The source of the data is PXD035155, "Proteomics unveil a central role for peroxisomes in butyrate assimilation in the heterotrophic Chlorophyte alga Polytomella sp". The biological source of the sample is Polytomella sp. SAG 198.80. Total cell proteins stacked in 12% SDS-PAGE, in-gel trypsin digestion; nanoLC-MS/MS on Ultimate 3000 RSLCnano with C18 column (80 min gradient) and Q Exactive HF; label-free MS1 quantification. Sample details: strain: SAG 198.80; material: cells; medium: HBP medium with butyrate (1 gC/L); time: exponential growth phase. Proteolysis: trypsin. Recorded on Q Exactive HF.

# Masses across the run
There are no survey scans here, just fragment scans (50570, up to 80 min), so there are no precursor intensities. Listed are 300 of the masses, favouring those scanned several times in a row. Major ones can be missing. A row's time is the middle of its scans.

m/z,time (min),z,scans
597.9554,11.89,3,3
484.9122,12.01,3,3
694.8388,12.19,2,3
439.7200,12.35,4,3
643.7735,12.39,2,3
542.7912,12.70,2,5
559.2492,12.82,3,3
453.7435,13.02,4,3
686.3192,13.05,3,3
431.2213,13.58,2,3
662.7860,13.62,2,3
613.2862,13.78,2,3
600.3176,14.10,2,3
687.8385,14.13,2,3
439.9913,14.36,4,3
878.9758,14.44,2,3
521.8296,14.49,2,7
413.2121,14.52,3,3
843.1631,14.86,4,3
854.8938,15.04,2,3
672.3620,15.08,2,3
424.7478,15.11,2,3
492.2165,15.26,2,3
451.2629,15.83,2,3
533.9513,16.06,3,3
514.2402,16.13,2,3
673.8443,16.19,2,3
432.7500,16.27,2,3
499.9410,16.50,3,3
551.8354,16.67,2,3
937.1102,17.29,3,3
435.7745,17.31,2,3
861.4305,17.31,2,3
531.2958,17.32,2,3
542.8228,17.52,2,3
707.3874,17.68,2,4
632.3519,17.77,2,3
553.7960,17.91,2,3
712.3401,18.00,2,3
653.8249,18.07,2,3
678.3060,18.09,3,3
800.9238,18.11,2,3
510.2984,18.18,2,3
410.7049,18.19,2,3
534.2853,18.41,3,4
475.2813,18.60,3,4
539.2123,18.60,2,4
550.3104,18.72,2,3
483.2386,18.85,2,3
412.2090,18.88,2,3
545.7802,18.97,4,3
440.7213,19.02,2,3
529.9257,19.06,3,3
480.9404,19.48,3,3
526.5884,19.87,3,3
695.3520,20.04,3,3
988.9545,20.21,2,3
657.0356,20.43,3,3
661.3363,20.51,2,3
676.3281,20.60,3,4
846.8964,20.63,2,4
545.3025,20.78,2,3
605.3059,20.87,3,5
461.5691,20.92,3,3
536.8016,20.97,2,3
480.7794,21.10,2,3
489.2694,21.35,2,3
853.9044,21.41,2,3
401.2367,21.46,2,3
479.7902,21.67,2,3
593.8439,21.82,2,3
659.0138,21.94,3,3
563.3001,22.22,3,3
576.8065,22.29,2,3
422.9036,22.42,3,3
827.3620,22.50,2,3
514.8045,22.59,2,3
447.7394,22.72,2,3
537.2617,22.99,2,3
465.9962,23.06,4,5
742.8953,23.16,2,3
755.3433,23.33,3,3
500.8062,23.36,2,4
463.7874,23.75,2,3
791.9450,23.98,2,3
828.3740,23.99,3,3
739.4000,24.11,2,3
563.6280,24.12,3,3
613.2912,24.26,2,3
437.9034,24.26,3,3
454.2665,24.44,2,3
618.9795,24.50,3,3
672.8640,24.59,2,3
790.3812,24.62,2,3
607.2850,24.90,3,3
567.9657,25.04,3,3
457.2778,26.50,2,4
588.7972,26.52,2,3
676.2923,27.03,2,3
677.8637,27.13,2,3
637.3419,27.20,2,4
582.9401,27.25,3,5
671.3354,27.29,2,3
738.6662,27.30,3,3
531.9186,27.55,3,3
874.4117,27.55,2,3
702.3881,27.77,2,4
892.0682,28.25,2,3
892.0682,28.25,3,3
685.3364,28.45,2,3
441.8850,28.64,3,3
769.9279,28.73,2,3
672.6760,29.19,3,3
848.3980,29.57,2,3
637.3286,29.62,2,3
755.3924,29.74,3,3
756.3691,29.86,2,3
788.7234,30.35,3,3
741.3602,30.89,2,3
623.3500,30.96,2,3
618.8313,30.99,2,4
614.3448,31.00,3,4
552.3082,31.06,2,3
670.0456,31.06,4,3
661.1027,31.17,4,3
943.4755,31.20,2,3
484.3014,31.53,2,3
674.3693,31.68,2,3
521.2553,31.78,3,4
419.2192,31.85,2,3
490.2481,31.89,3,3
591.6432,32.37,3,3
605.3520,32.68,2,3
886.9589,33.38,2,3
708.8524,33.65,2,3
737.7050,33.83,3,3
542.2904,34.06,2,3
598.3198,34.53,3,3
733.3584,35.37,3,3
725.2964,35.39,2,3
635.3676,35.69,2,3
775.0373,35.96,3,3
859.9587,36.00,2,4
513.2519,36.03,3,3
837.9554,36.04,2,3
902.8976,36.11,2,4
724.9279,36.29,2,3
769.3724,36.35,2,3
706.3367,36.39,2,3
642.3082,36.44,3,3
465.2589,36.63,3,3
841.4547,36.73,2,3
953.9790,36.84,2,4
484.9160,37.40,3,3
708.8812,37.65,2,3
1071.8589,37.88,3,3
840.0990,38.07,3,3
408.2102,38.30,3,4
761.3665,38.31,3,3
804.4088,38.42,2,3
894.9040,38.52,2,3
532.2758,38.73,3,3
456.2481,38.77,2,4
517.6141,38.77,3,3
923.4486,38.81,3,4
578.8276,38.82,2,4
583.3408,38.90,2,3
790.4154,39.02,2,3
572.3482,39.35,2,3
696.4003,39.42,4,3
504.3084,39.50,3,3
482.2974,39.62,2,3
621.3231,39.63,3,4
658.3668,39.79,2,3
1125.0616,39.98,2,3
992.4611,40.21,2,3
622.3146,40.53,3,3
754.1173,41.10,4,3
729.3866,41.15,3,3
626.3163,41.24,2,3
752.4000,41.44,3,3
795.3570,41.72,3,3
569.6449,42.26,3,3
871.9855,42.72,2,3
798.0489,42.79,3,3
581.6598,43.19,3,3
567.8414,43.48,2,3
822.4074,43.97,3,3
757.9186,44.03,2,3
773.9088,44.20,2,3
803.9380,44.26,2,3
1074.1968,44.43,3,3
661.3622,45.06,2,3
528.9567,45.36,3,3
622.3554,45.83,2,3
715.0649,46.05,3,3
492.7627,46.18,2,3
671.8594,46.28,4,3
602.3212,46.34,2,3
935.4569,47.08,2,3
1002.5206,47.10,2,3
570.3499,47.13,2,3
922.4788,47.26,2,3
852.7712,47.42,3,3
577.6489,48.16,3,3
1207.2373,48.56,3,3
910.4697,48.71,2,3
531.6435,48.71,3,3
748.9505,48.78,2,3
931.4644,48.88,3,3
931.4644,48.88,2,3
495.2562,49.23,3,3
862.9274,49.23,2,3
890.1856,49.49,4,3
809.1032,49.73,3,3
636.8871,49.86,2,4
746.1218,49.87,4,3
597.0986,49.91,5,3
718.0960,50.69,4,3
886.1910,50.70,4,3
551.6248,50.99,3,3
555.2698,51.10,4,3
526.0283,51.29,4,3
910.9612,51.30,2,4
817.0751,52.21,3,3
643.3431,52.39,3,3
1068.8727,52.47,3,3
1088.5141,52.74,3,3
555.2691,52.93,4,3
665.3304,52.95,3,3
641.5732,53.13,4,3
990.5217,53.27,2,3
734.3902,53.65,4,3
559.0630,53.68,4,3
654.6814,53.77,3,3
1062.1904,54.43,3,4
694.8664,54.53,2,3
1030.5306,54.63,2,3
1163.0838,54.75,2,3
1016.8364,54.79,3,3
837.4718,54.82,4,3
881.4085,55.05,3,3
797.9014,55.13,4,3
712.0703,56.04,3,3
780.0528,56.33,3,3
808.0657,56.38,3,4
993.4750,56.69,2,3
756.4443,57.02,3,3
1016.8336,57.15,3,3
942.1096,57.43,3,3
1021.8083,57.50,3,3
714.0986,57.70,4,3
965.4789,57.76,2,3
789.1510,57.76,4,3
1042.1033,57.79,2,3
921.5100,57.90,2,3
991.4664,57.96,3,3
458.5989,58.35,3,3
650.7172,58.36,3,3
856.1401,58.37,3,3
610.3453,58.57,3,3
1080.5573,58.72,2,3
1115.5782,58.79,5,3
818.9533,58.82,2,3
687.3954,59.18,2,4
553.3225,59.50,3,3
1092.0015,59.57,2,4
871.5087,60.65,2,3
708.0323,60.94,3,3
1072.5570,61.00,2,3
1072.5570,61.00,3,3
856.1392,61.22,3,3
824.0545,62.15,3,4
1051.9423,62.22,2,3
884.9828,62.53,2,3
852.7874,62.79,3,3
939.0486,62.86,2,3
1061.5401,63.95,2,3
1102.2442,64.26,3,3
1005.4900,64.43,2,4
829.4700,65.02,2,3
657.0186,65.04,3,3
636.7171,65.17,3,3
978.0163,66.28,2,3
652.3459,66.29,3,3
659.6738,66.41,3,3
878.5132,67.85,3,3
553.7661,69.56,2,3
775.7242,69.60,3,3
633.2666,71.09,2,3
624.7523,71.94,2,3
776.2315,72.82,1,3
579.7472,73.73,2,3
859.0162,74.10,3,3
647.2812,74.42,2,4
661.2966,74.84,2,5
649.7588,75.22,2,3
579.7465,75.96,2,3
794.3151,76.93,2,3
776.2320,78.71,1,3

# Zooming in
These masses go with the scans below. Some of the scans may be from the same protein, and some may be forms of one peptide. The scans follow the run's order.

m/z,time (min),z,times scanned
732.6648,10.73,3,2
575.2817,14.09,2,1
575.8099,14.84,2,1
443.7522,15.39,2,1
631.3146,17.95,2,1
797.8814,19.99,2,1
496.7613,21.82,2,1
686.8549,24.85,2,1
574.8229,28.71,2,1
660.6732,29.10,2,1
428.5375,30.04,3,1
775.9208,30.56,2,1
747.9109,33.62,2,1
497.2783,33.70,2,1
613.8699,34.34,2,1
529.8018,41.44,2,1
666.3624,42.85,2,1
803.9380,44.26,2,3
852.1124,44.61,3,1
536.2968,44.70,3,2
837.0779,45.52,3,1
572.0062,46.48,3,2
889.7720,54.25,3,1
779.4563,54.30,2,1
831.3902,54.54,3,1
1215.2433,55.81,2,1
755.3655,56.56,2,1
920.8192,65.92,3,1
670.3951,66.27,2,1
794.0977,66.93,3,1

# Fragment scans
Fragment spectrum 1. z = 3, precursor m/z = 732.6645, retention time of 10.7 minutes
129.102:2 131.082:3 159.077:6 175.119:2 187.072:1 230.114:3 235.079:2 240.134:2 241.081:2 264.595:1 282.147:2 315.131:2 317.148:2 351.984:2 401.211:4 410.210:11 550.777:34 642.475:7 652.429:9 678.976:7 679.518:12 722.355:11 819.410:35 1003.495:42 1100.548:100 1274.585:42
Suggested sequence: SAASSSSDAASSSPPSPPSHPER (90%)
Protein: Sel1 repeat-containing protein (PPAR00522_LOCUS374, A0A7S0UNX4, Polytomella parva)
Fragment assignments:
1100.548: y10
1003.495: y9
819.410: y7
550.777: y10 2+
410.210: y7 2+
722.355: y6
159.077: b2
401.211: y3
131.082: a2
230.114: b3
317.148: b4
282.147: int SPP
175.119: y1
187.072: int DA

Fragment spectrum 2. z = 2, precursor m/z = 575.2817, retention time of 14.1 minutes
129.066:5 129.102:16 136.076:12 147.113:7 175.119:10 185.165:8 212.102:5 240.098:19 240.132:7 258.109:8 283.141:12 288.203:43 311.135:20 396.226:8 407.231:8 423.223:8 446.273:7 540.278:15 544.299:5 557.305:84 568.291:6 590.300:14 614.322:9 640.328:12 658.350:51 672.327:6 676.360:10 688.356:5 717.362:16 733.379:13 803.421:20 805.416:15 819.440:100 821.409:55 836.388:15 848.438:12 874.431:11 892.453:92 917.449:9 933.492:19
Suggested sequence: EQAYTPGDLR (99%)
Protein: EF-hand domain-containing protein (PPAR00522_LOCUS18351, A0A7S0YM00, Polytomella parva)
Fragment assignments:
892.453: y8
557.305: y5
821.409: y7
658.350: y6
288.203: y2
311.135: b3-H2O
240.098: b2-H2O
540.278: y5-NH3
136.076: immonium Y
175.119: y1
258.109: b2

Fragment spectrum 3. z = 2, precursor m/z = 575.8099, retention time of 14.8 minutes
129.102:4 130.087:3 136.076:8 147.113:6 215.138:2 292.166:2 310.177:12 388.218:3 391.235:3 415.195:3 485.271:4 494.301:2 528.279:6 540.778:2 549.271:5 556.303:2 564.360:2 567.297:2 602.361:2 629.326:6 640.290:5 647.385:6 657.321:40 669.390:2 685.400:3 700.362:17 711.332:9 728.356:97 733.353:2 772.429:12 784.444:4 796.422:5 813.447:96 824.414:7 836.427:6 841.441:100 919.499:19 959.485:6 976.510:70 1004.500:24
Suggested sequence: REEIEALYK (99%)
Protein: 3-oxoacyl-[acyl-carrier-protein] reductase (A6XGT9, Polytomella parva)
Fragment assignments:
841.441: b7
728.356: b6
813.447: a7
976.510: a8
657.321: b5
1004.500: b8
700.362: a6
310.177: y2
711.332: b6-NH3
136.076: immonium Y
824.414: b7-NH3
629.326: a5
528.279: b4
147.113: y1
640.290: b5-NH3
129.102: y1-H2O
130.087: y1-NH3
415.195: b3
292.166: y2-H2O
567.297: p-NH3 2+
494.301: y4

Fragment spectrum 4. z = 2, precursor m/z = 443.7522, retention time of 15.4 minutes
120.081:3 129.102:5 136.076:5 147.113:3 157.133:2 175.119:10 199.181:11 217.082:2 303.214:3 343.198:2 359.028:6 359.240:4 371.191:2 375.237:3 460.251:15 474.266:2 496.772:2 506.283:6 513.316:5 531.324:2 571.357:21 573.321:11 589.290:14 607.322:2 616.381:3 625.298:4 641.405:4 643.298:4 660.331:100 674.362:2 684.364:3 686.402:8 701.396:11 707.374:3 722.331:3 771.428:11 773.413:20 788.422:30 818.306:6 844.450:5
Suggested sequence: LIAEGLDR (99%)
Protein: TNase-like domain-containing protein (PPAR00522_LOCUS2968, A0A7S0YB02, Polytomella parva)
Fragment assignments:
660.331: y6
773.413: y7
460.251: y4
589.290: y5
199.181: a2
175.119: y1
643.298: y6-NH3
371.191: int IAEG

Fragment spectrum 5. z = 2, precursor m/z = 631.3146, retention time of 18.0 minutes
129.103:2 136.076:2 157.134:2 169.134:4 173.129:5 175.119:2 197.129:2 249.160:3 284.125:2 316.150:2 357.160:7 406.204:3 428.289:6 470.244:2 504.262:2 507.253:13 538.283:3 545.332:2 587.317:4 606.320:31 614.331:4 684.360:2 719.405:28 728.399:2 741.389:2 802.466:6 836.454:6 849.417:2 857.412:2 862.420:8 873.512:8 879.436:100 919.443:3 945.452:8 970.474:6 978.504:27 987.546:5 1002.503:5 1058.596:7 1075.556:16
Suggested sequence: DAPVC(+57.02)IVTGSSR (99%)
Protein: 3-oxoacyl-[acyl-carrier-protein] reductase (A6XGT9, Polytomella parva)
Fragment assignments:
879.436: y8
606.320: y6
719.405: y7
978.504: y9
1075.556: y10
507.253: y5
357.160: int PVC(+57.02)
169.134: int PV-CO
538.283: y10 2+
406.204: y4
197.129: int PV
175.119: y1
284.125: b3
470.244: int PVC(+57.02)I

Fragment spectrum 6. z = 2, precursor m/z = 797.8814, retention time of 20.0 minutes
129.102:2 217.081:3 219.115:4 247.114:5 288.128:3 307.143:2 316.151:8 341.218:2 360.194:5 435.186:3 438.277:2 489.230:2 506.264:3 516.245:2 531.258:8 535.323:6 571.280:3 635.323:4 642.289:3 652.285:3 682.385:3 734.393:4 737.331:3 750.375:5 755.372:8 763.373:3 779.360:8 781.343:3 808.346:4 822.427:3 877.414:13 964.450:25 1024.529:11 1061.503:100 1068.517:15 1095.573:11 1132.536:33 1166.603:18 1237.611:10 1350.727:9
Suggested sequence: TDVFAPSGGGASQLC(+57.02)K (99%)
Protein: Cytosolic Fe-S cluster assembly factor NBP35 (NBP35, A0A7S0VDQ3, Polytomella parva)
Fragment assignments:
1061.503: y11
1132.536: y12
964.450: y10
877.414: y9
531.258: y11 2+
316.151: b3
635.323: y5
219.115: int FA
763.373: y7
217.081: b2
307.143: y2
129.102: y1-H2O
516.245: b5-H2O

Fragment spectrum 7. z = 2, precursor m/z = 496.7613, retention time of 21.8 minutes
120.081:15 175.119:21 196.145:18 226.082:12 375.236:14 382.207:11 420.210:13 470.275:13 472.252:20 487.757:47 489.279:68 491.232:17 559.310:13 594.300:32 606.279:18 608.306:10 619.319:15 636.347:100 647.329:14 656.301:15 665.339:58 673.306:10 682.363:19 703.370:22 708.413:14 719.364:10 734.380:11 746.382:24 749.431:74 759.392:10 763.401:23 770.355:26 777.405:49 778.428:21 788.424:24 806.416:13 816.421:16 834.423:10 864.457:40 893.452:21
Suggested sequence: QDLFNTVR (99%)
Protein: Uncharacterized protein (PPAR00522_LOCUS17208, A0A7S0VKF2, Polytomella parva)
Fragment assignments:
636.347: y5
749.431: y6
489.279: y4
487.757: p-H2O 2+
864.457: y7
175.119: y1
472.252: y4-NH3
120.081: immonium F
619.319: y5-NH3
375.236: y3
226.082: b2-H2O

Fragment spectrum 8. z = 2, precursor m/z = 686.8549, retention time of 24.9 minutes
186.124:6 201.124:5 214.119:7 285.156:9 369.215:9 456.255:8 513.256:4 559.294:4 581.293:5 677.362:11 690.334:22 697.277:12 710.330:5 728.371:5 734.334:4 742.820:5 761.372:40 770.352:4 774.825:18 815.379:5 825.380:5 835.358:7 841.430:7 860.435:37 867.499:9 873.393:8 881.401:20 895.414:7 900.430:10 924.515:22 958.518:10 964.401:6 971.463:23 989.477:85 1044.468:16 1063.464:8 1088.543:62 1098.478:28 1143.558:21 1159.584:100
Suggested sequence: NVAVEVASNGWAR (99%)
Protein: TNase-like domain-containing protein (PPAR00522_LOCUS2968, A0A7S0YB02, Polytomella parva)
Fragment assignments:
1159.584: y11
989.477: y9
1088.543: y10
761.372: y7
860.435: y8
971.463: y9-H2O
690.334: y6
285.156: b3
214.119: b2
186.124: a2

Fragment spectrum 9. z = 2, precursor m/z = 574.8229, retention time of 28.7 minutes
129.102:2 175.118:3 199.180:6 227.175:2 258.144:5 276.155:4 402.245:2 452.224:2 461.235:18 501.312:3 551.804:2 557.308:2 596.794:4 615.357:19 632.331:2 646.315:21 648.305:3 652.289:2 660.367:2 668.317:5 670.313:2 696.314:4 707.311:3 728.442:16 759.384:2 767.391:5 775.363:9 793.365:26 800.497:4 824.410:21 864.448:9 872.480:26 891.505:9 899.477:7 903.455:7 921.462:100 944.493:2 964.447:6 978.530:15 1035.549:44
Suggested sequence: IGSYINVLNR (99%)
Protein: EF-hand domain-containing protein (PPAR00522_LOCUS18351, A0A7S0YM00, Polytomella parva)
Fragment assignments:
1035.549: y9
615.357: y5
728.442: y6
978.530: y8
891.505: y7
258.144: b3
175.118: y1
501.312: y4
402.245: y3

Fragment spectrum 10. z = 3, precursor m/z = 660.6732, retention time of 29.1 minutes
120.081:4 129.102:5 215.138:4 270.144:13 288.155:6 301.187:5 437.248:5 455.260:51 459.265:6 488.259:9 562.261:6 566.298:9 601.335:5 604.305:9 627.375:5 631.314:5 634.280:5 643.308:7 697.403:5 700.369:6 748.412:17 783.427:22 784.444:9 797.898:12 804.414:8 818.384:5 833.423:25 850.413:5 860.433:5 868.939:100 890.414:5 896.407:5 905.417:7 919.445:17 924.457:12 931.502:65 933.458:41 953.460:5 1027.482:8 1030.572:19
Suggested sequence: IEAAGNREFGSVFLGQQR as its M+1 isotope (90%)
Protein: TNase-like domain-containing protein (PPAR00522_LOCUS2968, A0A7S0YB02, Polytomella parva)
Fragment assignments:
868.939: y16 2+
933.458: y17 2+
833.423: y15 2+
748.412: y6
924.457: y17-H2O 2+
797.898: y14 2+
488.259: y4
1027.482: b10-H2O
601.335: y5
860.433: y16-NH3 2+
215.138: a2
120.081: immonium F

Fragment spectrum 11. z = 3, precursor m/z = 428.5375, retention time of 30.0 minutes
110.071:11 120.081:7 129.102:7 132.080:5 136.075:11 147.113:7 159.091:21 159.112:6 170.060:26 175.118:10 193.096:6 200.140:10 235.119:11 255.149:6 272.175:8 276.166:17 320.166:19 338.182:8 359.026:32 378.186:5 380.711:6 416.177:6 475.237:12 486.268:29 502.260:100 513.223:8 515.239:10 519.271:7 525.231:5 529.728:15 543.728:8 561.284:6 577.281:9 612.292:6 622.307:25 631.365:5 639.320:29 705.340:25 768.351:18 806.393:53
Suggested sequence: WNITM(+15.99)FHYR (98%)
Protein: Threonine dehydratase (PPAR00522_LOCUS15171, A0A7S0YKJ5, Polytomella parva)
Fragment assignments:
806.393: y6-CH4SO
622.307: y4
159.091: immonium W
475.237: y3
136.075: immonium Y
110.071: immonium H
175.118: y1
338.182: y2
120.081: immonium F

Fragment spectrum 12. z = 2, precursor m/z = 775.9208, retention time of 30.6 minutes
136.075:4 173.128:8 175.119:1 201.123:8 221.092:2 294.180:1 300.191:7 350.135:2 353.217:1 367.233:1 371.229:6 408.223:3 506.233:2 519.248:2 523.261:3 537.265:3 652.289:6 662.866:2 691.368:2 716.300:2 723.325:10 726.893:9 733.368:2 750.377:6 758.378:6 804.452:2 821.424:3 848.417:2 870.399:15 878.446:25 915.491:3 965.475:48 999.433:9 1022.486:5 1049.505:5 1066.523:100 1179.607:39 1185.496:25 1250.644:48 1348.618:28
Suggested sequence: TVVAITSGANINFSR as its M+1 isotope (99%)
Protein: Threonine dehydratase (PPAR00522_LOCUS15171, A0A7S0YKJ5, Polytomella parva)
Fragment assignments:
1066.523: y10
1250.644: y12
965.475: y9
1179.607: y11
878.446: y8
173.128: a2
201.123: b2
300.191: b3
371.229: b4
1049.505: y10-NH3
821.424: y7
523.261: y4
733.368: y6-NH3
506.233: y4-NH3
353.217: b4-H2O
175.119: y1

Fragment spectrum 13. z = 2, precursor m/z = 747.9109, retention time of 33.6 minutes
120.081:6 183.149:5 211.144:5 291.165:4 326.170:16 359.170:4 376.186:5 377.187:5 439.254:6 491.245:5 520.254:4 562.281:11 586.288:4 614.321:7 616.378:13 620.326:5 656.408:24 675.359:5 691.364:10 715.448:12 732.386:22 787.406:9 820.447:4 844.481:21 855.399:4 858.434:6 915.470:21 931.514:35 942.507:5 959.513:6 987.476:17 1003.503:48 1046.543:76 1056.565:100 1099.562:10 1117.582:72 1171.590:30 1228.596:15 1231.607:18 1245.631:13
Suggested sequence: IPLDPNLGLAAESGK (99%)
Protein: Cytosolic Fe-S cluster assembly factor NBP35 (NBP35, A0A7S0VDQ3, Polytomella parva)
Fragment assignments:
1056.565: y11
1171.590: y12
732.386: y8
326.170: int PLD
562.281: y6
691.364: y14 2+
959.513: y10
439.254: b4
211.144: b2
491.245: y5
675.359: y7
183.149: a2
291.165: y3
820.447: b8

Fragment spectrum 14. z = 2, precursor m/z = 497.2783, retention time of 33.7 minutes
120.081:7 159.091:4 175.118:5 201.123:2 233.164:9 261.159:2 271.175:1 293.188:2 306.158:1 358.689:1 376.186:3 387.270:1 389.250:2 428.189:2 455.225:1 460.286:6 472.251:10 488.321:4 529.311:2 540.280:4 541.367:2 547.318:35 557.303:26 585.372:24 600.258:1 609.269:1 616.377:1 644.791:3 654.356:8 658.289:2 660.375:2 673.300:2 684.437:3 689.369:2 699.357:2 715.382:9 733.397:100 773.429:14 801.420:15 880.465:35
Suggested sequence: IFWSATIR (99%)
Protein: Threonine dehydratase (PPAR00522_LOCUS15171, A0A7S0YKJ5, Polytomella parva)
Fragment assignments:
733.397: y6
880.465: y7
547.318: y5
801.420: b7-H2O
233.164: a2
715.382: y6-H2O
120.081: immonium F
460.286: y4
175.118: y1
159.091: immonium W
529.311: y5-H2O
261.159: b2
389.250: y3
358.689: y6-NH3 2+
271.175: y2-NH3

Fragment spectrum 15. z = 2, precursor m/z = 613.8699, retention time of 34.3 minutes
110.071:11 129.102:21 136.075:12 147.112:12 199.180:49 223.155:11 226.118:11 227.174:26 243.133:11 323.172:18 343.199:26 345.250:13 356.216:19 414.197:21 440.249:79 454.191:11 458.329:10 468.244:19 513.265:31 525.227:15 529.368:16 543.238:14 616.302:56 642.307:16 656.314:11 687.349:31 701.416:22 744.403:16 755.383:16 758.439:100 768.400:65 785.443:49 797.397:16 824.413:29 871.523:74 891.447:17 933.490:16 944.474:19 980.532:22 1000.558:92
Suggested sequence: IIEIGGDAIVVK (99%)
Protein: 3-oxoacyl-[acyl-carrier-protein] reductase (A6XGT9, Polytomella parva)
Fragment assignments:
758.439: y8
1000.558: y10
871.523: y9
199.180: a2
227.174: b2
701.416: y7
129.102: y1-H2O
356.216: b3
529.368: y5
345.250: y3
147.112: y1
458.329: y4

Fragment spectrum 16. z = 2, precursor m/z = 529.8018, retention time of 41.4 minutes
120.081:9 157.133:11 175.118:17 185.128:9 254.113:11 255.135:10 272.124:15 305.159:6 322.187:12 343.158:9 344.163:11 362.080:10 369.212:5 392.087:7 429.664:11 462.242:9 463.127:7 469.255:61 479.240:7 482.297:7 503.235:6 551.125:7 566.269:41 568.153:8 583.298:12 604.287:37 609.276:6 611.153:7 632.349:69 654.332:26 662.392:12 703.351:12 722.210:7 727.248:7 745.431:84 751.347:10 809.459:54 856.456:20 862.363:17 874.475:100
Suggested sequence: ALELGLWTR (99%)
Protein: TNase-like domain-containing protein (PPAR00522_LOCUS2968, A0A7S0YB02, Polytomella parva)
Fragment assignments:
874.475: y7
745.431: y6
632.349: y5
856.456: y7-H2O
175.118: y1
157.133: a2
185.128: b2
462.242: y3

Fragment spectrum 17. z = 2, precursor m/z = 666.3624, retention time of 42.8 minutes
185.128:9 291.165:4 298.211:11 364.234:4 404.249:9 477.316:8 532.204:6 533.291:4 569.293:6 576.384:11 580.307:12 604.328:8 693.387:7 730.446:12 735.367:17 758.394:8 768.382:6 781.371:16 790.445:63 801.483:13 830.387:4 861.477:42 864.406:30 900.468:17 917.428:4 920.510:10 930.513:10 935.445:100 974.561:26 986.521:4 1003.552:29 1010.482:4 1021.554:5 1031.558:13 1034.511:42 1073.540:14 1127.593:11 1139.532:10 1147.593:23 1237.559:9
Suggested sequence: LALVAEMAEIGSK (99%)
Protein: Threonine dehydratase (PPAR00522_LOCUS15171, A0A7S0YKJ5, Polytomella parva)
Fragment assignments:
935.445: y9
1034.511: y10
864.406: y8
1147.593: y11
735.367: y7
298.211: b3
404.249: y4
185.128: b2
604.328: y6
917.428: y9-H2O
291.165: y3
533.291: y5

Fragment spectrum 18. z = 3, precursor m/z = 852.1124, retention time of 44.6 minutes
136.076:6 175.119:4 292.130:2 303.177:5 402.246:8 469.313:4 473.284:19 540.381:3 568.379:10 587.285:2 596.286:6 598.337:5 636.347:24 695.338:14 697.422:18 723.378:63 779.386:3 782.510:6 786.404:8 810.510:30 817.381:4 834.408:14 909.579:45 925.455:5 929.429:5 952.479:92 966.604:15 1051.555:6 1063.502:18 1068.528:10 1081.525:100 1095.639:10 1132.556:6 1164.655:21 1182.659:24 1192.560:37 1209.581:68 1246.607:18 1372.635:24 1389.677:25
Suggested sequence: KLGGIVELVGESYQETQSYAVQR (99%)
Protein: Threonine dehydratase (PPAR00522_LOCUS15171, A0A7S0YKJ5, Polytomella parva)
Fragment assignments:
1081.525: y9
952.479: y8
1209.581: y10
723.378: y6
909.579: b9
1192.560: y10-NH3
810.510: b8
1372.635: y11
636.347: y5
1182.659: b12
1164.655: b12-H2O
473.284: y4
697.422: b7
1063.502: y9-H2O
966.604: b10
834.408: y7-NH3
1068.528: b20-NH3 2+
1095.639: b11
568.379: b6
402.246: y3
596.286: y10-H2O 2+
136.076: immonium Y
782.510: a8
303.177: y2
175.119: y1
469.313: b5
292.130: int YQ

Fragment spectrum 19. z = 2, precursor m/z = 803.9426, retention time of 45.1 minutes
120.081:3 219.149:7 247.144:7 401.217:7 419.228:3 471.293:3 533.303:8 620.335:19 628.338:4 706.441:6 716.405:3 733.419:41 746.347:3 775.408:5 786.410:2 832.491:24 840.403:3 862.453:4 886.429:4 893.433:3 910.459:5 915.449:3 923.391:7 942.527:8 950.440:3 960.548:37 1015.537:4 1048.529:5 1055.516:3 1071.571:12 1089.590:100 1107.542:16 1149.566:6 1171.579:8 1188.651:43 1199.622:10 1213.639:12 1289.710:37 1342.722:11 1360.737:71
Suggested sequence: FVATVEQVLSGSTLR (99%)
Protein: TNase-like domain-containing protein (PPAR00522_LOCUS2968, A0A7S0YB02, Polytomella parva)
Fragment assignments:
1089.590: y10
1360.737: y13
1188.651: y11
733.419: y7
1289.710: y12
960.548: y9
832.491: y8
620.335: y6
1071.571: y10-H2O
1342.722: y13-H2O
942.527: y9-H2O
533.303: y5
401.217: b4-H2O
219.149: a2
247.144: b2
120.081: immonium F
419.228: b4

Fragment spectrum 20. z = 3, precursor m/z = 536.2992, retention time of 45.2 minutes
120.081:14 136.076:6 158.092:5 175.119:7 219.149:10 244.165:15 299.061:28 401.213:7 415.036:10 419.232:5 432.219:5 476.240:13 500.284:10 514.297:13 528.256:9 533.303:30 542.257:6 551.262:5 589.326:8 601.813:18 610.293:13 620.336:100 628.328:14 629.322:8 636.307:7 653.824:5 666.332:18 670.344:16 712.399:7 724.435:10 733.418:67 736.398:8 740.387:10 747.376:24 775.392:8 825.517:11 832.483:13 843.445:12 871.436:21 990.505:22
Same neutral mass as scan 19, in a different charge state and at about the same time. The peaks in common include scan 19's b4, y5, y6, y7 and y8.
Suggested sequence: FVATVEQVLSGSTLR (90%)
Protein: TNase-like domain-containing protein (PPAR00522_LOCUS2968, A0A7S0YB02, Polytomella parva)
Fragment assignments:
620.336: y6
733.418: y7
533.303: y5
120.081: immonium F
832.483: y8
219.149: a2
500.284: b5-H2O
775.392: b7
629.322: b6-H2O
401.213: b4-H2O
175.119: y1
158.092: y1-NH3
419.232: b4

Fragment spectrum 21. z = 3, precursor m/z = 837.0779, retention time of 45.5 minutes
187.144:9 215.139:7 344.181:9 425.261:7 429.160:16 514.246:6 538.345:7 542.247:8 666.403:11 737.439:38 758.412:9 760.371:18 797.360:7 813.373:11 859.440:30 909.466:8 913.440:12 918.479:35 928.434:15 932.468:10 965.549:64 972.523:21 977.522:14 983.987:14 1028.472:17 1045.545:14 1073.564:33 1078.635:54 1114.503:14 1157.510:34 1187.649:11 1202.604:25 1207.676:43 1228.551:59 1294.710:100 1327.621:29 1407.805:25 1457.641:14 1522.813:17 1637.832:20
Suggested sequence: LNEADMPTDDLSELEVAQLHLR (99%)
Protein: Threonine dehydratase (PPAR00522_LOCUS15171, A0A7S0YKJ5, Polytomella parva)
Fragment assignments:
1294.710: y11
965.549: y8
1078.635: y9
1207.676: y10
737.439: y6
918.479: y16 2+
1407.805: y12
1637.832: y14
1522.813: y13
429.160: int PTDD
983.987: y17 2+
666.403: y5
542.247: int PTDDL
909.466: y16-H2O 2+
538.345: y4
425.261: y3

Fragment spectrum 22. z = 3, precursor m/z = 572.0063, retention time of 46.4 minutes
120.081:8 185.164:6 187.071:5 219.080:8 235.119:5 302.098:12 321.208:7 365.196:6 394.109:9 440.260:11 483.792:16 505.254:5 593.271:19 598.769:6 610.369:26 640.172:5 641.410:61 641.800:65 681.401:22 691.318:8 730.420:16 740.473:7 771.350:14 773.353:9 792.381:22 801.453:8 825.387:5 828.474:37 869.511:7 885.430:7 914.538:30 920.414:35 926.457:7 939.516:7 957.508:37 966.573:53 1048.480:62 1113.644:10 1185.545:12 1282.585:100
Suggested sequence: IFQVIFPEVPGALKR (90%)
Protein: Threonine dehydratase (PPAR00522_LOCUS15171, A0A7S0YKJ5, Polytomella parva)
Fragment assignments:
641.410: y6
966.573: y9
828.474: b7-NH3
957.508: b8-NH3
483.792: y9 2+
730.420: b6-H2O
1113.644: y10
120.081: immonium F
740.473: y7
321.208: y6 2+
869.511: y8

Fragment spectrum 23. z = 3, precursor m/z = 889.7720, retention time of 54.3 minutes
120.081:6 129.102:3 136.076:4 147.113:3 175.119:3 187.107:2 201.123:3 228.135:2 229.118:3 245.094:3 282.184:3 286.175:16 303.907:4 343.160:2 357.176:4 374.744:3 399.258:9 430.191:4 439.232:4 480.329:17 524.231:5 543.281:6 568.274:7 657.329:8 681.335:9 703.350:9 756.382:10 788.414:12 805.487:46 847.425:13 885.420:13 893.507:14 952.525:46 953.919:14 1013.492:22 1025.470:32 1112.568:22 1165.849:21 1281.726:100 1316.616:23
Suggested sequence: RPLIPLDM(+15.99)PM(+15.99)TEEVQEVFDTFK (90%)
Protein: Phosphoenolpyruvate carboxylase (PPAR00522_LOCUS12890, A0A7S0V0R6, Polytomella parva)
Fragment assignments:
952.525: b8
805.487: b7
1013.492: y8
1112.568: y9
480.329: b4
885.420: y7
756.382: y6
657.329: y5
120.081: immonium F
357.176: int EVQ
129.102: y1-H2O
147.113: y1
175.119: b3-H2O 2+

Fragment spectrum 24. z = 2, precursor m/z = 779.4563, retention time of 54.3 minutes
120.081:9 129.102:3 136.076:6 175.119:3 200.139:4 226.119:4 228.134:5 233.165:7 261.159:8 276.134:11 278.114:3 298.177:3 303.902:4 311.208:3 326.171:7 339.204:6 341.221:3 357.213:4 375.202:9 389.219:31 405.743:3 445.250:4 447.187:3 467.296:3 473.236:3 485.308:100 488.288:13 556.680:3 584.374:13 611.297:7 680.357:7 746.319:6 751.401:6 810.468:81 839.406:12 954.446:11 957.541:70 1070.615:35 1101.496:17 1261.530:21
Against scan 22, the neutral mass is about 156.10 Da lighter. Moved by the same mass, divided by the ion's charge: that scan's y6 to 485.308 (y5 here), y7 to 584.374 (y6 here), y9 to 810.468 (y8 here), y9 2+ to 405.743 (y8 2+ here), y10 to 957.541 (y9 here).
Suggested sequence: IFQVIFPEVPGALK (99%)
Protein: Threonine dehydratase (PPAR00522_LOCUS15171, A0A7S0YKJ5, Polytomella parva)
Fragment assignments:
485.308: y5
810.468: y8
957.541: y9
1070.615: y10
389.219: b3
488.288: b4
584.374: y6
276.134: int FQ
120.081: immonium F
375.202: int FQV
261.159: b2
326.171: int PEV
233.165: a2
339.204: int PGAL
228.134: int QV
357.213: y7 2+
200.139: int QV-CO
226.119: int PGA
473.236: int FPEV
341.221: int QVI
129.102: y1-H2O
405.743: y8 2+

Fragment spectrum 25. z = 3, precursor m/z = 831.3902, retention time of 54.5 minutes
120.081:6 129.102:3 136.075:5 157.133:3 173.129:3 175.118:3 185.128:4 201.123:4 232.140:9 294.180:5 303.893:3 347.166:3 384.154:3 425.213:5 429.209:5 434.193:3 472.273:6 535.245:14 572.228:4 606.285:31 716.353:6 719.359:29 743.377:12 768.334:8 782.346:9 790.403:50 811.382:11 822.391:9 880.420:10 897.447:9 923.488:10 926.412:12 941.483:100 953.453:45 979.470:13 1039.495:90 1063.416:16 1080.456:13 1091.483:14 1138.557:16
Suggested sequence: SLEGLFSSFSPDGNTYAIATSDGR (90%)
Protein: Anaphase-promoting complex subunit 4 WD40 domain-containing protein (PPAR00522_LOCUS9821, A0A7S0YD14, Polytomella parva)
Fragment assignments:
790.403: y8
953.453: y9
606.285: y6
719.359: y7
535.245: y5
232.140: y2
120.081: immonium F
716.353: b7-H2O
136.075: immonium Y
201.123: b2
175.118: y1
347.166: y3
173.129: a2
434.193: y4

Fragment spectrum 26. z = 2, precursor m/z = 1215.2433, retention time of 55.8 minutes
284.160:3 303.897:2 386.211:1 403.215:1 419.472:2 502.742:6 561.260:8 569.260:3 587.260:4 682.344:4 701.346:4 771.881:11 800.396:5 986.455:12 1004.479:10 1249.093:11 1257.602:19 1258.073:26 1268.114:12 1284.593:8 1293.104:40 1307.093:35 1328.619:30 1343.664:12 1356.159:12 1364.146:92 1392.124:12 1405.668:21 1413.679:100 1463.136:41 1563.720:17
Suggested sequence: none found

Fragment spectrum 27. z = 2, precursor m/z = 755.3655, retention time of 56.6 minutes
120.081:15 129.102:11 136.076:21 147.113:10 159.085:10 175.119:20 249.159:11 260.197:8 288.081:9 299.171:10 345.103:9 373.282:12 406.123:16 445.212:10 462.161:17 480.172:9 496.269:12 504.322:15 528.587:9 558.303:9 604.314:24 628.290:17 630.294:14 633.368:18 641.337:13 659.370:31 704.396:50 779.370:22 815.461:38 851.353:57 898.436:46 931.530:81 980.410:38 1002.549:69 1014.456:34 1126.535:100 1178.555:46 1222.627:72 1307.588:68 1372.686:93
Suggested sequence: DGDGYANLAEMLLK (99%)
Protein: TNase-like domain-containing protein (PPAR00522_LOCUS2968, A0A7S0YB02, Polytomella parva)
Fragment assignments:
931.530: y8
1222.627: y11
1002.549: y9
704.396: y6
136.076: immonium Y
633.368: y5
504.322: y4
373.282: y3
129.102: y1-H2O
147.113: y1
445.212: int LAEM
299.171: int ANL
345.103: b4
288.081: b3
260.197: y2

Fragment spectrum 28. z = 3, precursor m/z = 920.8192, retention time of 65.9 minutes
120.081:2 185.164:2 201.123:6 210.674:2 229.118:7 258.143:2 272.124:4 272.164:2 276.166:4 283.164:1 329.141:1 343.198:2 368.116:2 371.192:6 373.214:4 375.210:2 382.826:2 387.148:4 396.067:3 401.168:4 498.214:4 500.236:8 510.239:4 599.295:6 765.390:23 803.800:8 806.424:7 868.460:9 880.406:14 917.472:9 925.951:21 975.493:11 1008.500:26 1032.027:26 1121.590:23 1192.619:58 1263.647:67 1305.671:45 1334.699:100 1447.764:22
Suggested sequence: DLVDGVVLVDNSSIAAAIKDVFNETR (99%)
Protein: Threonine dehydratase (PPAR00522_LOCUS15171, A0A7S0YKJ5, Polytomella parva)
Fragment assignments:
1334.699: y12
1263.647: y11
1192.619: y10
1032.027: y19 2+
1008.500: y8
765.390: y6
1121.590: y9
1447.764: y13
925.951: y17 2+
880.406: y7
975.493: y18 2+
868.460: y16 2+
500.236: b5
229.118: b2
599.295: b6
201.123: a2
272.124: int VDG
276.166: y2
120.081: immonium F
329.141: int VDN

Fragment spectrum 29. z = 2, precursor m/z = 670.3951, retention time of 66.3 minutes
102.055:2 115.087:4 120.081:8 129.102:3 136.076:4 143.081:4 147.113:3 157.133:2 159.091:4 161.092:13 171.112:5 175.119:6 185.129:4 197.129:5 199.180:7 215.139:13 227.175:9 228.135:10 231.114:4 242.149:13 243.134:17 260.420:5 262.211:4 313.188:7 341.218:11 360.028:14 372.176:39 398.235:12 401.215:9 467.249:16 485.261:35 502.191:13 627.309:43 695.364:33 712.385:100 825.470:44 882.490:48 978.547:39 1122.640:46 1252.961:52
Suggested sequence: IEELLNILGIAAA (99%)
Protein: EF-hand domain-containing protein (PPAR00522_LOCUS18351, A0A7S0YM00, Polytomella parva)
Fragment assignments:
712.385: b6
825.470: b7
978.547: b9-NH3
372.176: b3
485.261: b4
695.364: b6-NH3
243.134: b2
467.249: b4-H2O
215.139: a2
242.149: int GIA
161.092: y2
341.218: int LLN
228.135: int LN
227.175: int LL
199.180: int LL-CO
313.188: int GIAA
171.112: int LG
143.081: y2-H2O
185.129: int IA
157.133: int IA-CO
102.055: immonium E

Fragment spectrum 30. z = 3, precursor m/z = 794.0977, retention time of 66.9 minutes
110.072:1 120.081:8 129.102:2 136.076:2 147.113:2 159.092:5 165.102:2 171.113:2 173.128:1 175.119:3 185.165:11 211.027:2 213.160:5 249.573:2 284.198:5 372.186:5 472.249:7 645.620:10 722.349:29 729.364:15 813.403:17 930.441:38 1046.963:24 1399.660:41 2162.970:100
Suggested sequence: VLASNVVALLWNTYISYTSHK as its M+1 isotope (90%)
Protein: Uncharacterized protein (PPAR00522_LOCUS17208, A0A7S0VKF2, Polytomella parva)
Fragment assignments:
1399.660: y11
722.349: y6
185.165: a2
472.249: y4
213.160: b2
159.092: immonium W
284.198: b3
372.186: int ASNV
129.102: y1-H2O
136.076: immonium Y
147.113: y1
110.072: immonium H

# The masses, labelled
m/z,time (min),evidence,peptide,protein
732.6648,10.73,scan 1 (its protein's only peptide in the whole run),SAASSSSDAASSSPPSPPSHPER,Sel1 repeat-containing protein (A0A7S0UNX4) (rests on one peptide)
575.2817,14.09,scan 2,EQAYTPGDLR,EF-hand domain-containing protein (A0A7S0YM00)
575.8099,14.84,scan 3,REEIEALYK,3-oxoacyl-[acyl-carrier-protein] reductase (A6XGT9)
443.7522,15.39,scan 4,LIAEGLDR,TNase-like domain-containing protein (A0A7S0YB02)
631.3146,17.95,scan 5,DAPVC(+57.02)IVTGSSR,3-oxoacyl-[acyl-carrier-protein] reductase (A6XGT9)
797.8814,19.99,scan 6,TDVFAPSGGGASQLC(+57.02)K,NBP35
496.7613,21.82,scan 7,QDLFNTVR,Uncharacterized protein (A0A7S0VKF2)
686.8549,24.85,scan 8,NVAVEVASNGWAR,TNase-like domain-containing protein (A0A7S0YB02)
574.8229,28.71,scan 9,IGSYINVLNR,EF-hand domain-containing protein (A0A7S0YM00)
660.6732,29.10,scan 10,IEAAGNREFGSVFLGQQR as its M+1 isotope,TNase-like domain-containing protein (A0A7S0YB02)
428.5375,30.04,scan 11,WNITM(+15.99)FHYR,Threonine dehydratase (A0A7S0YKJ5)
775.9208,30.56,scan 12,TVVAITSGANINFSR as its M+1 isotope,Threonine dehydratase (A0A7S0YKJ5)
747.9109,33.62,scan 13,IPLDPNLGLAAESGK,NBP35
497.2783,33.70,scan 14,IFWSATIR,Threonine dehydratase (A0A7S0YKJ5)
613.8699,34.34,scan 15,IIEIGGDAIVVK,3-oxoacyl-[acyl-carrier-protein] reductase (A6XGT9)
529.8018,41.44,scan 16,ALELGLWTR,TNase-like domain-containing protein (A0A7S0YB02)
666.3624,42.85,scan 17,LALVAEMAEIGSK,Threonine dehydratase (A0A7S0YKJ5)
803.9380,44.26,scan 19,FVATVEQVLSGSTLR,TNase-like domain-containing protein (A0A7S0YB02)
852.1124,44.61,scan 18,KLGGIVELVGESYQETQSYAVQR,Threonine dehydratase (A0A7S0YKJ5)
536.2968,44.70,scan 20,FVATVEQVLSGSTLR,TNase-like domain-containing protein (A0A7S0YB02)
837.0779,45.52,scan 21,LNEADMPTDDLSELEVAQLHLR,Threonine dehydratase (A0A7S0YKJ5)
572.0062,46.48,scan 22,IFQVIFPEVPGALKR,Threonine dehydratase (A0A7S0YKJ5)
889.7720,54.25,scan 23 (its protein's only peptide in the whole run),RPLIPLDM(+15.99)PM(+15.99)TEEVQEVFDTFK,Phosphoenolpyruvate carboxylase (A0A7S0V0R6) (rests on one peptide)
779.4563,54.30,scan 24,IFQVIFPEVPGALK,Threonine dehydratase (A0A7S0YKJ5)
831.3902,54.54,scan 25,SLEGLFSSFSPDGNTYAIATSDGR,Anaphase-promoting complex subunit 4 WD40 domain-containing protein (A0A7S0YD14)
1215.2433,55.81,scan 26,not assigned,-
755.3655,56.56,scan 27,DGDGYANLAEMLLK,TNase-like domain-containing protein (A0A7S0YB02)
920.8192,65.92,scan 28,DLVDGVVLVDNSSIAAAIKDVFNETR,Threonine dehydratase (A0A7S0YKJ5)
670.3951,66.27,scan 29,IEELLNILGIAAA,EF-hand domain-containing protein (A0A7S0YM00)
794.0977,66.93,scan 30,VLASNVVALLWNTYISYTSHK as its M+1 isotope,Uncharacterized protein (A0A7S0VKF2)

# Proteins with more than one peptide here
- Scans 2, 9 and 29: 3 peptides of EF-hand domain-containing protein (PPAR00522_LOCUS18351, A0A7S0YM00, Polytomella parva). These scans cover residues 340-359 and 621-633 of its 633 residues.
- Scans 3, 5 and 15: 3 peptides of 3-oxoacyl-[acyl-carrier-protein] reductase (A6XGT9, Polytomella parva). These scans cover residues 37-48, 83-94 and 100-108 of its 223 residues.
- Scans 4, 8, 10, 16, 19, 20 and 27: 6 peptides of TNase-like domain-containing protein (PPAR00522_LOCUS2968, A0A7S0YB02, Polytomella parva). These scans cover residues 82-112, 142-150, 180-194, 331-338 and 373-386 of its 553 residues.
- Scans 6 and 13: 2 peptides of Cytosolic Fe-S cluster assembly factor NBP35 (NBP35, A0A7S0VDQ3, Polytomella parva). These scans cover residues 297-312 and 322-336 of its 385 residues.
- Scans 7 and 30: 2 peptides of Uncharacterized protein (PPAR00522_LOCUS17208, A0A7S0VKF2, Polytomella parva). These scans cover residues 203-210 and 233-253 of its 253 residues.
- Scans 11, 12, 14, 17, 18, 21, 22, 24 and 28: 9 peptides of Threonine dehydratase (PPAR00522_LOCUS15171, A0A7S0YKJ5, Polytomella parva). These scans cover residues 217-239, 354-379, 406-433, 482-489, 501-522, 540-554 and 563-571 of its 622 residues.